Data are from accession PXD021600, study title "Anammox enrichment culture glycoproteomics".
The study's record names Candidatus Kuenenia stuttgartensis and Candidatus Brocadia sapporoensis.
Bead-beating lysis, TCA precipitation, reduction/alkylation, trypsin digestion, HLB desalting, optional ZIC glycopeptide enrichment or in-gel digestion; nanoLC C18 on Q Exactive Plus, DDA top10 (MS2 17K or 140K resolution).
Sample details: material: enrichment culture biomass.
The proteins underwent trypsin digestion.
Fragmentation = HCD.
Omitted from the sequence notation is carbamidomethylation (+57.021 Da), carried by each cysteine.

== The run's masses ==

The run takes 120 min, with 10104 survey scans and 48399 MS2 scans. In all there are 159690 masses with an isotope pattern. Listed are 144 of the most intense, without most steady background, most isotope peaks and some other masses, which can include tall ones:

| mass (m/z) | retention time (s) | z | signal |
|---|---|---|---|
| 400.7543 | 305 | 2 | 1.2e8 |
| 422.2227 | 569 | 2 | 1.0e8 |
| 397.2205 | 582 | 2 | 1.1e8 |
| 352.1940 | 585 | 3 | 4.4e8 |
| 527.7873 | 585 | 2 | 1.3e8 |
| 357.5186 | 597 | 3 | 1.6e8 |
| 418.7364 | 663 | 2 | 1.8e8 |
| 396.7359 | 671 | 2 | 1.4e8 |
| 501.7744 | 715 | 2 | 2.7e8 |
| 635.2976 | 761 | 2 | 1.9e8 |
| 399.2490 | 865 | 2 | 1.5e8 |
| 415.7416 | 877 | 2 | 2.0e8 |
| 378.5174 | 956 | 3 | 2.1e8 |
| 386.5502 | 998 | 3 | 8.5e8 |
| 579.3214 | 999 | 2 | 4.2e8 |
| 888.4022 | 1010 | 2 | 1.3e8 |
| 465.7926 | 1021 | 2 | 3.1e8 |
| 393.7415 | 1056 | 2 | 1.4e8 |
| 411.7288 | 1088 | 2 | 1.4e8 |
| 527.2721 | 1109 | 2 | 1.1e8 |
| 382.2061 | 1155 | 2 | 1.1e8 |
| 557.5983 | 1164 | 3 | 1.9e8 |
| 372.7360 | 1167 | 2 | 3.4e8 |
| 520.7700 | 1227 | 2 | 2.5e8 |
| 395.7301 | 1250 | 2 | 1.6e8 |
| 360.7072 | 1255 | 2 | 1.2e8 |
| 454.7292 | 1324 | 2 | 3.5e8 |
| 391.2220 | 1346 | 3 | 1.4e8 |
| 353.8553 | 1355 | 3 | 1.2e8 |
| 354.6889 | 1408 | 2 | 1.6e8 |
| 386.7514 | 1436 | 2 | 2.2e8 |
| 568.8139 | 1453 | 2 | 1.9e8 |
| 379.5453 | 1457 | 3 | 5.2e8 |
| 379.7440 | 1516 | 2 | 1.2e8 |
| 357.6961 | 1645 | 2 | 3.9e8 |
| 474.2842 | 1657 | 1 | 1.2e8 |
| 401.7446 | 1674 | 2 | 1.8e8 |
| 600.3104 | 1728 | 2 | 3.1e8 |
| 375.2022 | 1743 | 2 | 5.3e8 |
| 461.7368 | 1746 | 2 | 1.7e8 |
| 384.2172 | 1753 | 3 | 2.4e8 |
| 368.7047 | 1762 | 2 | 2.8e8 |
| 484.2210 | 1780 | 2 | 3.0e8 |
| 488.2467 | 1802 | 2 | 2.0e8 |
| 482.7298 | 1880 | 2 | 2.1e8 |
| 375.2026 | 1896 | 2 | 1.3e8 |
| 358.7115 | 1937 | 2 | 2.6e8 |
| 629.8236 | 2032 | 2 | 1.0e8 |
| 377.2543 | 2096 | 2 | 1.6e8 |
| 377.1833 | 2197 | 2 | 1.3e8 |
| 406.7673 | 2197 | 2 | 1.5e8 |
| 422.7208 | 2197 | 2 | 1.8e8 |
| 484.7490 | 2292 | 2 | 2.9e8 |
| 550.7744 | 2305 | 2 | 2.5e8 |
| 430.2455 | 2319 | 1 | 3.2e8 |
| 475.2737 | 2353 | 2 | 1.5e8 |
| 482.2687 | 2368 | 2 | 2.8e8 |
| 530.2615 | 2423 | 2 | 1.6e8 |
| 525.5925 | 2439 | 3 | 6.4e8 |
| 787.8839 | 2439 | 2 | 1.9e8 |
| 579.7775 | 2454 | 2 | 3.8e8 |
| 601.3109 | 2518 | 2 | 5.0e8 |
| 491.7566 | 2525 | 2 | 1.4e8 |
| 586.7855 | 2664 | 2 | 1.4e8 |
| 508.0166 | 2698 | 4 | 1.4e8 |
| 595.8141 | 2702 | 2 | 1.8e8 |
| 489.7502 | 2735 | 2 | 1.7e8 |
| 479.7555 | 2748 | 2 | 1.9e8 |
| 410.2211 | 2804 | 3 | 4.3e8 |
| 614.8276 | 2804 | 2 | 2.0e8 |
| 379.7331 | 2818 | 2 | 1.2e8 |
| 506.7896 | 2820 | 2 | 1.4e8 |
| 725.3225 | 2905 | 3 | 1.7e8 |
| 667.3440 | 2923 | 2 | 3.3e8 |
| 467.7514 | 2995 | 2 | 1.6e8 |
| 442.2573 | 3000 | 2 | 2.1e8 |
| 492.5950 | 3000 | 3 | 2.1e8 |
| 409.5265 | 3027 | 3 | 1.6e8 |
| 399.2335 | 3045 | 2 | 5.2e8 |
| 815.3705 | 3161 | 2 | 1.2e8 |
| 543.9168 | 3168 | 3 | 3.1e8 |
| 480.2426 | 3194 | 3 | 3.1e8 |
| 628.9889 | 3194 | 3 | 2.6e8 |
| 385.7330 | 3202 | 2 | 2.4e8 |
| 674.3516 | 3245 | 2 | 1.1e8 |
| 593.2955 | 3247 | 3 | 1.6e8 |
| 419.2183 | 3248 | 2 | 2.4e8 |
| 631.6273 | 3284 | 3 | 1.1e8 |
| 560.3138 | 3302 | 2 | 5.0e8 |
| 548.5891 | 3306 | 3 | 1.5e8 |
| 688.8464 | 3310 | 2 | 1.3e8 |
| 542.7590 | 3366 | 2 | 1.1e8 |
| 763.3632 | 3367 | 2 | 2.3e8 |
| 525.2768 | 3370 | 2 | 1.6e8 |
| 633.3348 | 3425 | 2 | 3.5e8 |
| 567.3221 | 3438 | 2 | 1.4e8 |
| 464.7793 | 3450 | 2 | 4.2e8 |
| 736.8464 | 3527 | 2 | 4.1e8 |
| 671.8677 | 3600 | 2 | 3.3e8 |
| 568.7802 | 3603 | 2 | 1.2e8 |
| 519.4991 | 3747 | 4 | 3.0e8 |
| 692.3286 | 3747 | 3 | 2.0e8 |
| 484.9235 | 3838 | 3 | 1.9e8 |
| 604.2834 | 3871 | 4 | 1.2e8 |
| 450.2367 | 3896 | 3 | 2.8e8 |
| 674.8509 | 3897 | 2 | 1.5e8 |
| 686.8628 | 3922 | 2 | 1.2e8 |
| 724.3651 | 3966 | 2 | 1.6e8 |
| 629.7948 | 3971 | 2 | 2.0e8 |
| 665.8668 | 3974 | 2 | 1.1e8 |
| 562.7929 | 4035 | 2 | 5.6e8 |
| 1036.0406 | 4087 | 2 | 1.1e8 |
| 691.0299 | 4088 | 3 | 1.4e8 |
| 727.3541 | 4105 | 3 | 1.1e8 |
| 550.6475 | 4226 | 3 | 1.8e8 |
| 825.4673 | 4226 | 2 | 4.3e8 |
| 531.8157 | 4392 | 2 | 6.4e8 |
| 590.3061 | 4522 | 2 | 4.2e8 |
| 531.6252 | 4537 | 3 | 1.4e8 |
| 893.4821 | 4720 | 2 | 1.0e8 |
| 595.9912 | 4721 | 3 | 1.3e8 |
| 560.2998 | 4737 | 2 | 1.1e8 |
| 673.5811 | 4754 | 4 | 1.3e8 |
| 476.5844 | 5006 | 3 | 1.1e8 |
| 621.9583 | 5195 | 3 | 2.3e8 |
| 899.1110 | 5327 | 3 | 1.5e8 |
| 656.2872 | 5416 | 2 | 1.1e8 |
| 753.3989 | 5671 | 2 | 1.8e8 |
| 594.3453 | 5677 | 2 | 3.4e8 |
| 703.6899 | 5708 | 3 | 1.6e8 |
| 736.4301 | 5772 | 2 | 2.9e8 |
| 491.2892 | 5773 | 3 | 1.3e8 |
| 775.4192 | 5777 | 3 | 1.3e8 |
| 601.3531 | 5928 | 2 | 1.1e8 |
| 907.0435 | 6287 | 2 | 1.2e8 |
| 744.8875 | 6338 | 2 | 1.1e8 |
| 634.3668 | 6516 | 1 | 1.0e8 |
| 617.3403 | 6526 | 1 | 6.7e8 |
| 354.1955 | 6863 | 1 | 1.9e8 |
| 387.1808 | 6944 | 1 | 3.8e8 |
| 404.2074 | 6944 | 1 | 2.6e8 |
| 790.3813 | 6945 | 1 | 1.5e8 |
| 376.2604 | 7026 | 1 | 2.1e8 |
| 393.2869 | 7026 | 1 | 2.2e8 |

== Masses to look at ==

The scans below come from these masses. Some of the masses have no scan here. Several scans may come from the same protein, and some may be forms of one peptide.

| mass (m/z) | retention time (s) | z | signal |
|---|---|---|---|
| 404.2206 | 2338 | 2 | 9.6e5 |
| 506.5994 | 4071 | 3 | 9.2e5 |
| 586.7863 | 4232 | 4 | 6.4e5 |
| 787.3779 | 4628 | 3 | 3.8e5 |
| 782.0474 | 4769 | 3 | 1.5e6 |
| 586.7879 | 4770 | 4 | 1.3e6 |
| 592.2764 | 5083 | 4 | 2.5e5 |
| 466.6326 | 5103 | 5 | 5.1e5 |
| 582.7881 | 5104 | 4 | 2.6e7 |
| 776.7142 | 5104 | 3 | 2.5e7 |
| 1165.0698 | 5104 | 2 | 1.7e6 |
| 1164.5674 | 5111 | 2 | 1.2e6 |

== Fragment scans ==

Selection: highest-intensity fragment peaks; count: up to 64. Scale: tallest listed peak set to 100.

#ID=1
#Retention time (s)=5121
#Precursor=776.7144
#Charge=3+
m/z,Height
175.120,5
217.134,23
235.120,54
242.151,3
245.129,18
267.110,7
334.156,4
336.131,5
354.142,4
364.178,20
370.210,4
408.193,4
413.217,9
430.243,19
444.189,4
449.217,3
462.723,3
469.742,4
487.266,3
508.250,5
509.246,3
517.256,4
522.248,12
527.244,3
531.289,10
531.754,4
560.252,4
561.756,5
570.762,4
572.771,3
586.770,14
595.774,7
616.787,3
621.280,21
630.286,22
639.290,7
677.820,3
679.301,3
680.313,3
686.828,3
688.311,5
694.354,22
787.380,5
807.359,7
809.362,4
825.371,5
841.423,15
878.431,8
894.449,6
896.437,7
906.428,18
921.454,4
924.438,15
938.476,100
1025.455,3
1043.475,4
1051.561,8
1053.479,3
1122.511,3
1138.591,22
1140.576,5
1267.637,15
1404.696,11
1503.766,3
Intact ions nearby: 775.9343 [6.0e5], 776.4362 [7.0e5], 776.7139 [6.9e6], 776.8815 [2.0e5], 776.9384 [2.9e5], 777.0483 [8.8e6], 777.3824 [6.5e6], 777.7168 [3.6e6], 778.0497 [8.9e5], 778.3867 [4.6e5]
Peak identities:
175.12  y1
430.24  y4
531.29  y5
694.35  y6
841.42  y7
938.48  y8
469.74  y8^2
1051.56  y9
1138.59  y10
1267.64  y11
1404.70  y12
1503.77  y13
235.12  b2
825.37  b6
924.44  b7
462.72  b7^2
595.77  b9^2
639.29  b10^2
413.22  y4-NH3
921.45  y8-NH3
364.18  b3-H2O
679.30  b5-H2O
807.36  b6-H2O
906.43  b7-H2O
522.25  b8-H2O^2
586.77  b9-H2O^2
630.29  b10-H2O^2
686.83  b11-H2O^2
217.13  int(PF-CO)
245.13  int(PF)
267.11  int(HE)
334.16  int(FW)
336.13  int(HES-H2O)
354.14  int(HES)
408.19  int(PFY)
444.19  int(WEQ)
560.25  int(PFWE)
688.31  int(PFWEQ)
787.38  int(PFWEQV)
Peptide call: HPFWEQVHESLPFYTPTGR
ID confidence: 70%
Other candidates: HPFWEQVHESIPFYTPTGR (30%)

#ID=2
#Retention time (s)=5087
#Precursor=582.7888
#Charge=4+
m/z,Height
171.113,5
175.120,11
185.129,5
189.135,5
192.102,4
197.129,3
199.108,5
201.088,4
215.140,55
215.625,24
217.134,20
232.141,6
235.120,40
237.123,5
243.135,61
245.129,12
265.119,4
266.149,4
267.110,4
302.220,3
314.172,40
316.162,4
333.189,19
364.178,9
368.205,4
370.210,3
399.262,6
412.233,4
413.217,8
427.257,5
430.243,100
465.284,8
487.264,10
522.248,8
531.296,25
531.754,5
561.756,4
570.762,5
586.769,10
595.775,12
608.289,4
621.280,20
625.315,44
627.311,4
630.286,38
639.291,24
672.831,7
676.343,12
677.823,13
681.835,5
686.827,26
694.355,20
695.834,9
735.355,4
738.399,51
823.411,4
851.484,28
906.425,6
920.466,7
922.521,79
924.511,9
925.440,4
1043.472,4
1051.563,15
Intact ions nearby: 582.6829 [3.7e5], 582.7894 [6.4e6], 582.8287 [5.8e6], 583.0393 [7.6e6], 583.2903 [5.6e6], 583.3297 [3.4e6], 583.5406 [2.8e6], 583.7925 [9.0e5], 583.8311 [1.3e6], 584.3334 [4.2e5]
Peak identities:
175.12  y1
232.14  y2
333.19  y3
430.24  y4
215.63  y4^2
531.30  y5
266.15  y5^2
694.36  y6
1051.56  y9
235.12  b2
595.78  b9^2
639.29  b10^2
695.83  b11^2
316.16  y3-NH3
412.23  y4-H2O
413.22  y4-NH3
676.34  y6-H2O
823.41  y7-H2O
920.47  y8-H2O
625.32  y11-H2O^2
364.18  b3-H2O
906.43  b7-H2O
522.25  b8-H2O^2
586.77  b9-H2O^2
630.29  b10-H2O^2
686.83  b11-H2O^2
735.36  b12-H2O^2
171.11  int(TP-CO)
199.11  int(TP)
217.13  int(PF-CO)
237.12  int(YT-CO)
245.13  int(PF)
265.12  int(YT)
267.11  int(HE)
Peptide call: HPFWEQVHESLPFYTPTGR
ID confidence: 70%
Other candidates: HPFWEQVHESIPFYTPTGR (30%)

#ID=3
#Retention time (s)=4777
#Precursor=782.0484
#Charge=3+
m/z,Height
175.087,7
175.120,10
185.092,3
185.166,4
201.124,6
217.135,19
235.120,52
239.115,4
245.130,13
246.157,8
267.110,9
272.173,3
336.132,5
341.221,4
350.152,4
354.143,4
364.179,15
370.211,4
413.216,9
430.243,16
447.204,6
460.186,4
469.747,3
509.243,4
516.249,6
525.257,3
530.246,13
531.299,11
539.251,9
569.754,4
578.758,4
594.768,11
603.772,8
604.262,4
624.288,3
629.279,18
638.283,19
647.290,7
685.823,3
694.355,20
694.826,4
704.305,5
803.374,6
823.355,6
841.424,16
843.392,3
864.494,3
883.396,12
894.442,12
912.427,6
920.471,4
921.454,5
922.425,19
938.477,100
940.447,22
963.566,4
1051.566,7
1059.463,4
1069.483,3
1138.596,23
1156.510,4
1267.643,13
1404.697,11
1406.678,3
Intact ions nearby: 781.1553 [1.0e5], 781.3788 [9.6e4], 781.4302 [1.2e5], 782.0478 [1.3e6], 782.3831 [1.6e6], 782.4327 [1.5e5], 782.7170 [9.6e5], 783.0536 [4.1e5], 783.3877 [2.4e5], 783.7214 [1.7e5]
Peak identities:
175.12  y1
430.24  y4
531.30  y5
694.36  y6
841.42  y7
938.48  y8
469.75  y8^2
1051.57  y9
1138.60  y10
1267.64  y11
1404.70  y12
235.12  b2
940.45  b7
539.25  b8^2
603.77  b9^2
647.29  b10^2
413.22  y4-NH3
920.47  y8-H2O
921.45  y8-NH3
364.18  b3-H2O
823.36  b6-H2O
922.43  b7-H2O
530.25  b8-H2O^2
594.77  b9-H2O^2
638.28  b10-H2O^2
694.83  b11-H2O^2
201.12  int(SL)
217.14  int(PF-CO)
239.12  int(HE-CO)
245.13  int(PF)
267.11  int(HE)
336.13  int(HES-H2O)
350.15  int(FW[Oxidation])
354.14  int(HES)
447.20  int(PFW[Oxidation])
460.19  int(W[Oxidation]EQ)
509.24  int(PFYT)
704.31  int(PFW[Oxidation]EQ)
803.37  int(PFW[Oxidation]EQV)
Peptide call: HPFW[Oxidation]EQVHESLPFYTPTGR
ID confidence: 35%
Other candidates: HPFW[Oxidation]EQVHESIPFYTPTGR (35%); another sequence or form (30%)

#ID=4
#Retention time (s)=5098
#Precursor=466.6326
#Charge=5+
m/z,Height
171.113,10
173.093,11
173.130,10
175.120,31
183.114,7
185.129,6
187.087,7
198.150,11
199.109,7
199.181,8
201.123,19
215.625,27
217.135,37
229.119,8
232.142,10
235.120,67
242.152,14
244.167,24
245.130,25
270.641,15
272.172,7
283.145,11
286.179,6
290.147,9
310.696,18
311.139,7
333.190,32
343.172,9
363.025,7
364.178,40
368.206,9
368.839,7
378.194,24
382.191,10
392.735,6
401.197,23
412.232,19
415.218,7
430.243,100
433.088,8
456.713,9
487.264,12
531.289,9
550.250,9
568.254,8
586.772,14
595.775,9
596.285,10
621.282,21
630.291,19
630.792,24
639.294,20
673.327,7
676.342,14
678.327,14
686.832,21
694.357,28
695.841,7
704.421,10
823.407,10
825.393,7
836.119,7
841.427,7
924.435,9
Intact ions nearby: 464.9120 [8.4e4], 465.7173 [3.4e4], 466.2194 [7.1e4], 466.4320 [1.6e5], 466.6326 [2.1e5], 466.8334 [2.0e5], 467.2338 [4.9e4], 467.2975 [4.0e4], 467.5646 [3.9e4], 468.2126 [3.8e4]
Peak identities:
175.12  y1
232.14  y2
333.19  y3
430.24  y4
215.63  y4^2
531.29  y5
694.36  y6
841.43  y7
235.12  b2
382.19  b3
924.44  b7
595.78  b9^2
639.29  b10^2
695.84  b11^2
412.23  y4-H2O
676.34  y6-H2O
823.41  y7-H2O
364.18  b3-H2O
586.77  b9-H2O^2
630.29  b10-H2O^2
686.83  b11-H2O^2
171.11  int(TP-CO)
173.13  int(SL-CO)
183.11  int(SL-H2O)
199.11  int(TP)
201.12  int(SL)
217.14  int(PF-CO)
245.13  int(PF)
283.15  int(FY-CO)
311.14  int(FY)
630.79  b10-H2O^2 M+1
Peptide call: HPFWEQVHESLPFYTPTGR at M+1
ID confidence: 50%
Other candidates: HPFWEQVHESIPFYTPTGR at M+1 (50%)

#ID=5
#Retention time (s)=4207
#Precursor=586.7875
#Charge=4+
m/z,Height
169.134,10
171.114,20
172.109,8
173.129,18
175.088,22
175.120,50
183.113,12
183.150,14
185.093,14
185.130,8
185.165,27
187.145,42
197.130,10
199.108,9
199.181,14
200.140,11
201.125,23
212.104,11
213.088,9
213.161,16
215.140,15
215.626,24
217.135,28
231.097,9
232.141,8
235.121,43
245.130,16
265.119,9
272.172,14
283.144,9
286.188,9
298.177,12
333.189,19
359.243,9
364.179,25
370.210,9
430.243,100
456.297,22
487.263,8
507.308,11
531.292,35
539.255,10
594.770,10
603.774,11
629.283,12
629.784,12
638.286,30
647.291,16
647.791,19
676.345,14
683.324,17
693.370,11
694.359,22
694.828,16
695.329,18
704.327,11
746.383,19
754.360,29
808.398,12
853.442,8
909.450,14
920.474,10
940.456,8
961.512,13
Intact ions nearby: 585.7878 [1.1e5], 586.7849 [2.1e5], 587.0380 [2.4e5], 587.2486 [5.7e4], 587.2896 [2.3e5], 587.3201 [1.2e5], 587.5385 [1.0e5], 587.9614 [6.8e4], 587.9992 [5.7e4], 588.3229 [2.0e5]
Peak identities:
175.12  y1
232.14  y2
333.19  y3
430.24  y4
215.63  y4^2
531.29  y5
694.36  y6
235.12  b2
539.26  b8^2
603.77  b9^2
647.29  b10^2
676.35  y6-H2O
920.47  y8-H2O
364.18  b3-H2O
594.77  b9-H2O^2
638.29  b10-H2O^2
694.83  b11-H2O^2
298.18  int(SLP)
647.79  b10^2 M+1
695.33  b11-H2O^2 M+1
Peptide call: HPFW[Oxidation]EQVHESLPFYTPTGR
ID confidence: 35%
Other candidates: HPFW[Oxidation]EQVHESIPFYTPTGR (35%); another sequence or form (30%)

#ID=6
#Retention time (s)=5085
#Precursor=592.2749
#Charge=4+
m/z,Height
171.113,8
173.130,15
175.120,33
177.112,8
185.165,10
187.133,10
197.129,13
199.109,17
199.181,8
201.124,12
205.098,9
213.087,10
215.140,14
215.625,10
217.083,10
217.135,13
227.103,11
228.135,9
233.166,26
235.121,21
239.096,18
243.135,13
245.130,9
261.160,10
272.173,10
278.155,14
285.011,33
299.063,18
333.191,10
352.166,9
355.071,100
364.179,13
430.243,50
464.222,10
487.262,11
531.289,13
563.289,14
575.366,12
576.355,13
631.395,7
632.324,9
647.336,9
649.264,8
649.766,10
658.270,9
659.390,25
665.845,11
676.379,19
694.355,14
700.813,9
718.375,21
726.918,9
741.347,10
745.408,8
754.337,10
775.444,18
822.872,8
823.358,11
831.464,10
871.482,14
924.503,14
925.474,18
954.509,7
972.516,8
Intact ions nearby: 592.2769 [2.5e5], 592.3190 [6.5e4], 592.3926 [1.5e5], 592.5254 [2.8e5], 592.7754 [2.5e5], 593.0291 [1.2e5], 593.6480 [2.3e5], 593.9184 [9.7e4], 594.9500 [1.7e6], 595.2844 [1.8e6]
Peak identities:
175.12  y1
333.19  y3
430.24  y4
215.63  y4^2
531.29  y5
694.36  y6
235.12  b2
658.27  b10^2
364.18  b3-H2O
649.26  b10-H2O^2
754.34  b12-H2O^2
649.77  b10-H2O^2 M+1
Peptide call: HPFWEQVHESLPFYTPTGR and a calcium ion in place of two protons (+37.947 Da), position not fixed by the fragments
ID confidence: 20%
Other candidates: HPFWEQVHESIPFYTPTGR with a calcium ion in place of two protons (+37.947 Da); the site is not settled (20%); another sequence or form (60%)

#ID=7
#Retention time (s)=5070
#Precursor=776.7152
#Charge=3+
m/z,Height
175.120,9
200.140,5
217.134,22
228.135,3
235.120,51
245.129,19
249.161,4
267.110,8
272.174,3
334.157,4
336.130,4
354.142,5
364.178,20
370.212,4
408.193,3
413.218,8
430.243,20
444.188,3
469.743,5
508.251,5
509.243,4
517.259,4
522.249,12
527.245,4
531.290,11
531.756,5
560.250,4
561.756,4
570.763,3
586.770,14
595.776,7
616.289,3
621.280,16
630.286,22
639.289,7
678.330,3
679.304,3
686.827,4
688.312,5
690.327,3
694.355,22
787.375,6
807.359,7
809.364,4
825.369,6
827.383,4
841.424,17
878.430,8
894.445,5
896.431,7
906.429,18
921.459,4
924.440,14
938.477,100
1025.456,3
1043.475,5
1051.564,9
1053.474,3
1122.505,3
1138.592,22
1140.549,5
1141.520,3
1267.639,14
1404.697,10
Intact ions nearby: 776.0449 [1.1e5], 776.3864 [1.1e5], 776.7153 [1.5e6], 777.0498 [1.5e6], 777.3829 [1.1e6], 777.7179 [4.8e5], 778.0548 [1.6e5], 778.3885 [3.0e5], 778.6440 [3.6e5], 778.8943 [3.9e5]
Peak identities:
175.12  y1
430.24  y4
531.29  y5
694.36  y6
841.42  y7
938.48  y8
469.74  y8^2
1051.56  y9
1138.59  y10
1267.64  y11
1404.70  y12
235.12  b2
825.37  b6
924.44  b7
595.78  b9^2
639.29  b10^2
413.22  y4-NH3
921.46  y8-NH3
364.18  b3-H2O
679.30  b5-H2O
807.36  b6-H2O
906.43  b7-H2O
522.25  b8-H2O^2
586.77  b9-H2O^2
630.29  b10-H2O^2
686.83  b11-H2O^2
200.14  int(QV-CO)
217.13  int(PF-CO)
228.14  int(QV)
245.13  int(PF)
267.11  int(HE)
334.16  int(FW)
336.13  int(HES-H2O)
354.14  int(HES)
408.19  int(PFY)
444.19  int(WEQ)
509.24  int(PFYT)
560.25  int(PFWE)
688.31  int(PFWEQ)
787.38  int(PFWEQV)
Peptide call: HPFWEQVHESLPFYTPTGR
ID confidence: 70%
Other candidates: HPFWEQVHESIPFYTPTGR (30%)

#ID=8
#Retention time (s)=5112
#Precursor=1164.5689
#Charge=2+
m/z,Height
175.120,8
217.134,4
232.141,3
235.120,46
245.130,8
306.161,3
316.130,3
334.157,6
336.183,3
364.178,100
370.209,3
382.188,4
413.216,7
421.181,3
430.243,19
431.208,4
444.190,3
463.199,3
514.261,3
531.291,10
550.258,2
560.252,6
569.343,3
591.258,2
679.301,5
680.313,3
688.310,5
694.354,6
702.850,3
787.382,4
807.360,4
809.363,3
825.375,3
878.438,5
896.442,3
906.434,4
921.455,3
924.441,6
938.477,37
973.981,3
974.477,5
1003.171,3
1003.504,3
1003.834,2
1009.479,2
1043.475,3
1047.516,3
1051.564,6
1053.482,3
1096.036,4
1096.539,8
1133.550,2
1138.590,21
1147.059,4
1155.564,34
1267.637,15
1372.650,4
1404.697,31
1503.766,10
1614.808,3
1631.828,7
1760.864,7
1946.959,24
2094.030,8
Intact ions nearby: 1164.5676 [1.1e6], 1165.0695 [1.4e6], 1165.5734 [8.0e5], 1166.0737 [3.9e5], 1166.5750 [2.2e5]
Peak identities:
175.12  y1
232.14  y2
430.24  y4
531.29  y5
694.35  y6
938.48  y8
1051.56  y9
1138.59  y10
1267.64  y11
1404.70  y12
702.85  y12^2
1503.77  y13
1631.83  y14
1760.86  y15
1946.96  y16
973.98  y16^2
2094.03  y17
1047.52  y17^2
1096.04  y18^2
235.12  b2
382.19  b3
825.38  b6
924.44  b7
413.22  y4-NH3
514.26  y5-NH3
921.46  y8-NH3
1614.81  y14-NH3
364.18  b3-H2O
550.26  b4-H2O
679.30  b5-H2O
807.36  b6-H2O
906.43  b7-H2O
1372.65  b11-H2O
896.44  a7
1155.56  p-H2O^2
217.13  int(PF-CO)
245.13  int(PF)
306.16  int(FW-CO)
316.13  int(WE)
334.16  int(FW)
431.21  int(PFW)
444.19  int(WEQ)
463.20  int(FWE)
560.25  int(PFWE)
591.26  int(FWEQ)
688.31  int(PFWEQ)
787.38  int(PFWEQV)
974.48  y16^2 M+1
1096.54  y18^2 M+1
Peptide call: HPFWEQVHESLPFYTPTGR
ID confidence: 70%
Other candidates: HPFWEQVHESIPFYTPTGR (30%)

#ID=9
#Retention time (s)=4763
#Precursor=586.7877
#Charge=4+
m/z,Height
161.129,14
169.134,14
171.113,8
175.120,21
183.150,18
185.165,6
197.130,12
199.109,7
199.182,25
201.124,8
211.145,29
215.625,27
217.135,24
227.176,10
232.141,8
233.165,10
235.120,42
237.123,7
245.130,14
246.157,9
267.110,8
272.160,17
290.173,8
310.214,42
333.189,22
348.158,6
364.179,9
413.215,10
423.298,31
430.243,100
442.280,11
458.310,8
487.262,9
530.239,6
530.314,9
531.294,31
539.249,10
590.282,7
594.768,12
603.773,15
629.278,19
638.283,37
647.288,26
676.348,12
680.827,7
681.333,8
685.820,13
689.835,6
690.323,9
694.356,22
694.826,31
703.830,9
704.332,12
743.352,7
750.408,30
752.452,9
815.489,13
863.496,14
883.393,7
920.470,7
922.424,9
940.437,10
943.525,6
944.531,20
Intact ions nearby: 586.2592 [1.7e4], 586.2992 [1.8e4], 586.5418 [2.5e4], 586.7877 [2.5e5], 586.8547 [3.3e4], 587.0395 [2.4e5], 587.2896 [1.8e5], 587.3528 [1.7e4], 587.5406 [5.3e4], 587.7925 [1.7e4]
Peak identities:
175.12  y1
232.14  y2
333.19  y3
430.24  y4
215.63  y4^2
531.29  y5
694.36  y6
235.12  b2
940.44  b7
539.25  b8^2
603.77  b9^2
647.29  b10^2
703.83  b11^2
413.22  y4-NH3
676.35  y6-H2O
920.47  y8-H2O
364.18  b3-H2O
922.42  b7-H2O
594.77  b9-H2O^2
638.28  b10-H2O^2
694.83  b11-H2O^2
743.35  b12-H2O^2
171.11  int(TP-CO)
183.15  int(LP-CO)
199.11  int(TP)
201.12  int(SL)
211.15  int(LP)
217.14  int(PF-CO)
245.13  int(PF)
267.11  int(HE)
704.33  b11^2 M+1
Peptide call: HPFW[Oxidation]EQVHESLPFYTPTGR
ID confidence: 75%
Other candidates: another sequence or form (25%)

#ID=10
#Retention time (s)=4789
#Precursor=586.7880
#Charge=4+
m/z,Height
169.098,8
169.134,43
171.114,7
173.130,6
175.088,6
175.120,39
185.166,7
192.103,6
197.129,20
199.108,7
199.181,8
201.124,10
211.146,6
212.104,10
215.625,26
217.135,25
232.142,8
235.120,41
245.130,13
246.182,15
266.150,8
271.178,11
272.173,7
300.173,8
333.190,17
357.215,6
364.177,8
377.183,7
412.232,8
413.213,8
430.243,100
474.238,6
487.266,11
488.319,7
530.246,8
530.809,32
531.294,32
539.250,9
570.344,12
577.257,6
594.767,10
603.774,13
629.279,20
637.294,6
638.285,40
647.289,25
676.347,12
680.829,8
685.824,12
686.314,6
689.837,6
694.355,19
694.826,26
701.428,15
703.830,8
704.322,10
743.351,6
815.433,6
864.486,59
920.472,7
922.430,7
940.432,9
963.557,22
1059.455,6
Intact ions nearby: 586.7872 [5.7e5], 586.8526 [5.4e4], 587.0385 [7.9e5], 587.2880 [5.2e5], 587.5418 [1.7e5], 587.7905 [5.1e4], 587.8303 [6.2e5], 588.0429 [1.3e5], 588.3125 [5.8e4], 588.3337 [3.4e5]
Peak identities:
175.12  y1
232.14  y2
333.19  y3
430.24  y4
215.63  y4^2
531.29  y5
266.15  y5^2
694.36  y6
235.12  b2
940.43  b7
539.25  b8^2
603.77  b9^2
647.29  b10^2
703.83  b11^2
412.23  y4-H2O
413.21  y4-NH3
676.35  y6-H2O
920.47  y8-H2O
364.18  b3-H2O
922.43  b7-H2O
530.25  b8-H2O^2
594.77  b9-H2O^2
638.29  b10-H2O^2
694.83  b11-H2O^2
743.35  b12-H2O^2
171.11  int(TP-CO)
173.13  int(SL-CO)
199.11  int(TP)
201.12  int(SL)
211.15  int(LP)
217.14  int(PF-CO)
245.13  int(PF)
Peptide call: HPFW[Oxidation]EQVHESLPFYTPTGR
ID confidence: 35%
Other candidates: HPFW[Oxidation]EQVHESIPFYTPTGR (35%); another sequence or form (30%)

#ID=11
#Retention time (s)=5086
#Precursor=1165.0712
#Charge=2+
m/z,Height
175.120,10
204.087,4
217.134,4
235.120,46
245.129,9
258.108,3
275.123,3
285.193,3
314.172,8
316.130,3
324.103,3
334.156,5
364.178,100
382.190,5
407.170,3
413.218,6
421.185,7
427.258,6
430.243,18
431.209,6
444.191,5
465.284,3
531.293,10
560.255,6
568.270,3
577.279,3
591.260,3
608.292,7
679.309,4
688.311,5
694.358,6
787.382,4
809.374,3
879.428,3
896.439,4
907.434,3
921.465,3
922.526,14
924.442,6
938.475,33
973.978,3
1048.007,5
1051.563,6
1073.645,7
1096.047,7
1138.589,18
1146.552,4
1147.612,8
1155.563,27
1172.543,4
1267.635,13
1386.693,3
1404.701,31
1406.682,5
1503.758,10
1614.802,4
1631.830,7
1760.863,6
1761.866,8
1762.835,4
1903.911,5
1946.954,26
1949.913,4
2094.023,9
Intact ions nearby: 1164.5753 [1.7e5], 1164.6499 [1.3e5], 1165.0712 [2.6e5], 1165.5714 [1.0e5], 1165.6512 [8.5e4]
Peak identities:
175.12  y1
430.24  y4
531.29  y5
694.36  y6
938.48  y8
1051.56  y9
1138.59  y10
1267.64  y11
1404.70  y12
1503.76  y13
1631.83  y14
1760.86  y15
1946.95  y16
973.98  y16^2
2094.02  y17
1096.05  y18^2
235.12  b2
382.19  b3
568.27  b4
924.44  b7
413.22  y4-NH3
1386.69  y12-H2O
1614.80  y14-NH3
364.18  b3-H2O
679.31  b5-H2O
1172.54  b9-H2O
1155.56  p-H2O^2
217.13  int(PF-CO)
245.13  int(PF)
258.11  int(EQ)
316.13  int(WE)
334.16  int(FW)
431.21  int(PFW)
444.19  int(WEQ)
560.26  int(PFWE)
591.26  int(FWEQ)
688.31  int(PFWEQ)
787.38  int(PFWEQV)
1761.87  y15 M+1
Peptide call: HPFWEQVHESLPFYTPTGR at M+1
ID confidence: 50%
Other candidates: HPFWEQVHESIPFYTPTGR at M+1 (50%)

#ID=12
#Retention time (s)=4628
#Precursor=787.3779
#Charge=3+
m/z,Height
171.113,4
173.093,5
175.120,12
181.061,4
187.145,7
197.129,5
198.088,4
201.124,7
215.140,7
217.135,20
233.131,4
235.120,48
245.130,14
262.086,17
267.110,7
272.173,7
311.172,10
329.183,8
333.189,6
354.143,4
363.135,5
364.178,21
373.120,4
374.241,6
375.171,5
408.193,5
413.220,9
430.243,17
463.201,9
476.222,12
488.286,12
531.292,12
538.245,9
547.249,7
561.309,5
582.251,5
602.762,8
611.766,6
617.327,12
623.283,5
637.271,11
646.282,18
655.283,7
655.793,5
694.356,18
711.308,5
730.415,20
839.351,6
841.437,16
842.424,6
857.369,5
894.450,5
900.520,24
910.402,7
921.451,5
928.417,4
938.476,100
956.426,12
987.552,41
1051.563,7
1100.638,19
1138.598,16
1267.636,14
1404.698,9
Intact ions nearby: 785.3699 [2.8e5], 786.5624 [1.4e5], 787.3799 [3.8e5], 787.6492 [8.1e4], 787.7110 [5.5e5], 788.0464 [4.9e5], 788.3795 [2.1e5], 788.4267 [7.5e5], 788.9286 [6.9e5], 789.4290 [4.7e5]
Peak identities:
175.12  y1
333.19  y3
430.24  y4
531.29  y5
694.36  y6
938.48  y8
1051.56  y9
1138.60  y10
1267.64  y11
1404.70  y12
235.12  b2
857.37  b6
956.43  b7
547.25  b8^2
611.77  b9^2
655.28  b10^2
413.22  y4-NH3
921.45  y8-NH3
364.18  b3-H2O
582.25  b4-H2O
839.35  b6-H2O
538.25  b8-H2O^2
602.76  b9-H2O^2
646.28  b10-H2O^2
201.12  int(SL)
217.14  int(PF-CO)
245.13  int(PF)
267.11  int(HE)
354.14  int(HES)
408.19  int(PFY)
463.20  int(PFW[Dioxidation])
Peptide call: HPFW[Dioxidation]EQVHESLPFYTPTGR
ID confidence: 45%
Other candidates: HPFW[Dioxidation]EQVHESIPFYTPTGR (45%)

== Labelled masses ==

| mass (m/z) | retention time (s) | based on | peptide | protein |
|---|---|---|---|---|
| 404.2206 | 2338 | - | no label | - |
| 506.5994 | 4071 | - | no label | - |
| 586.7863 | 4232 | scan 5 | HPFW[Oxidation]EQVHESLPFYTPTGR (only a guess) | narG, if the peptide is right |
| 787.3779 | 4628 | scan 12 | HPFW[Dioxidation]EQVHESLPFYTPTGR (I or L uncertain) | narG |
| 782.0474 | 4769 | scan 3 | HPFW[Oxidation]EQVHESLPFYTPTGR (only a guess) | narG, if the peptide is right |
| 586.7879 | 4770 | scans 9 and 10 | HPFW[Oxidation]EQVHESLPFYTPTGR (uncertain) | narG, if the peptide is right |
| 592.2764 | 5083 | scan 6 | HPFWEQVHESLPFYTPTGR, carrying a calcium ion in place of two protons (+37.947 Da) at an undetermined site (only a guess) | narG, if the peptide is right |
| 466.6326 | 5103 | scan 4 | HPFWEQVHESLPFYTPTGR at M+1 (I or L uncertain) | narG |
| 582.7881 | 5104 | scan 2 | HPFWEQVHESLPFYTPTGR (I or L uncertain) | narG |
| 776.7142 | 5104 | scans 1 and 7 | HPFWEQVHESLPFYTPTGR (I or L uncertain) | narG |
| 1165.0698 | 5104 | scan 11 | HPFWEQVHESLPFYTPTGR at M+1 (I or L uncertain) | narG |
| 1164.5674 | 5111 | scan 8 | HPFWEQVHESLPFYTPTGR (I or L uncertain) | narG |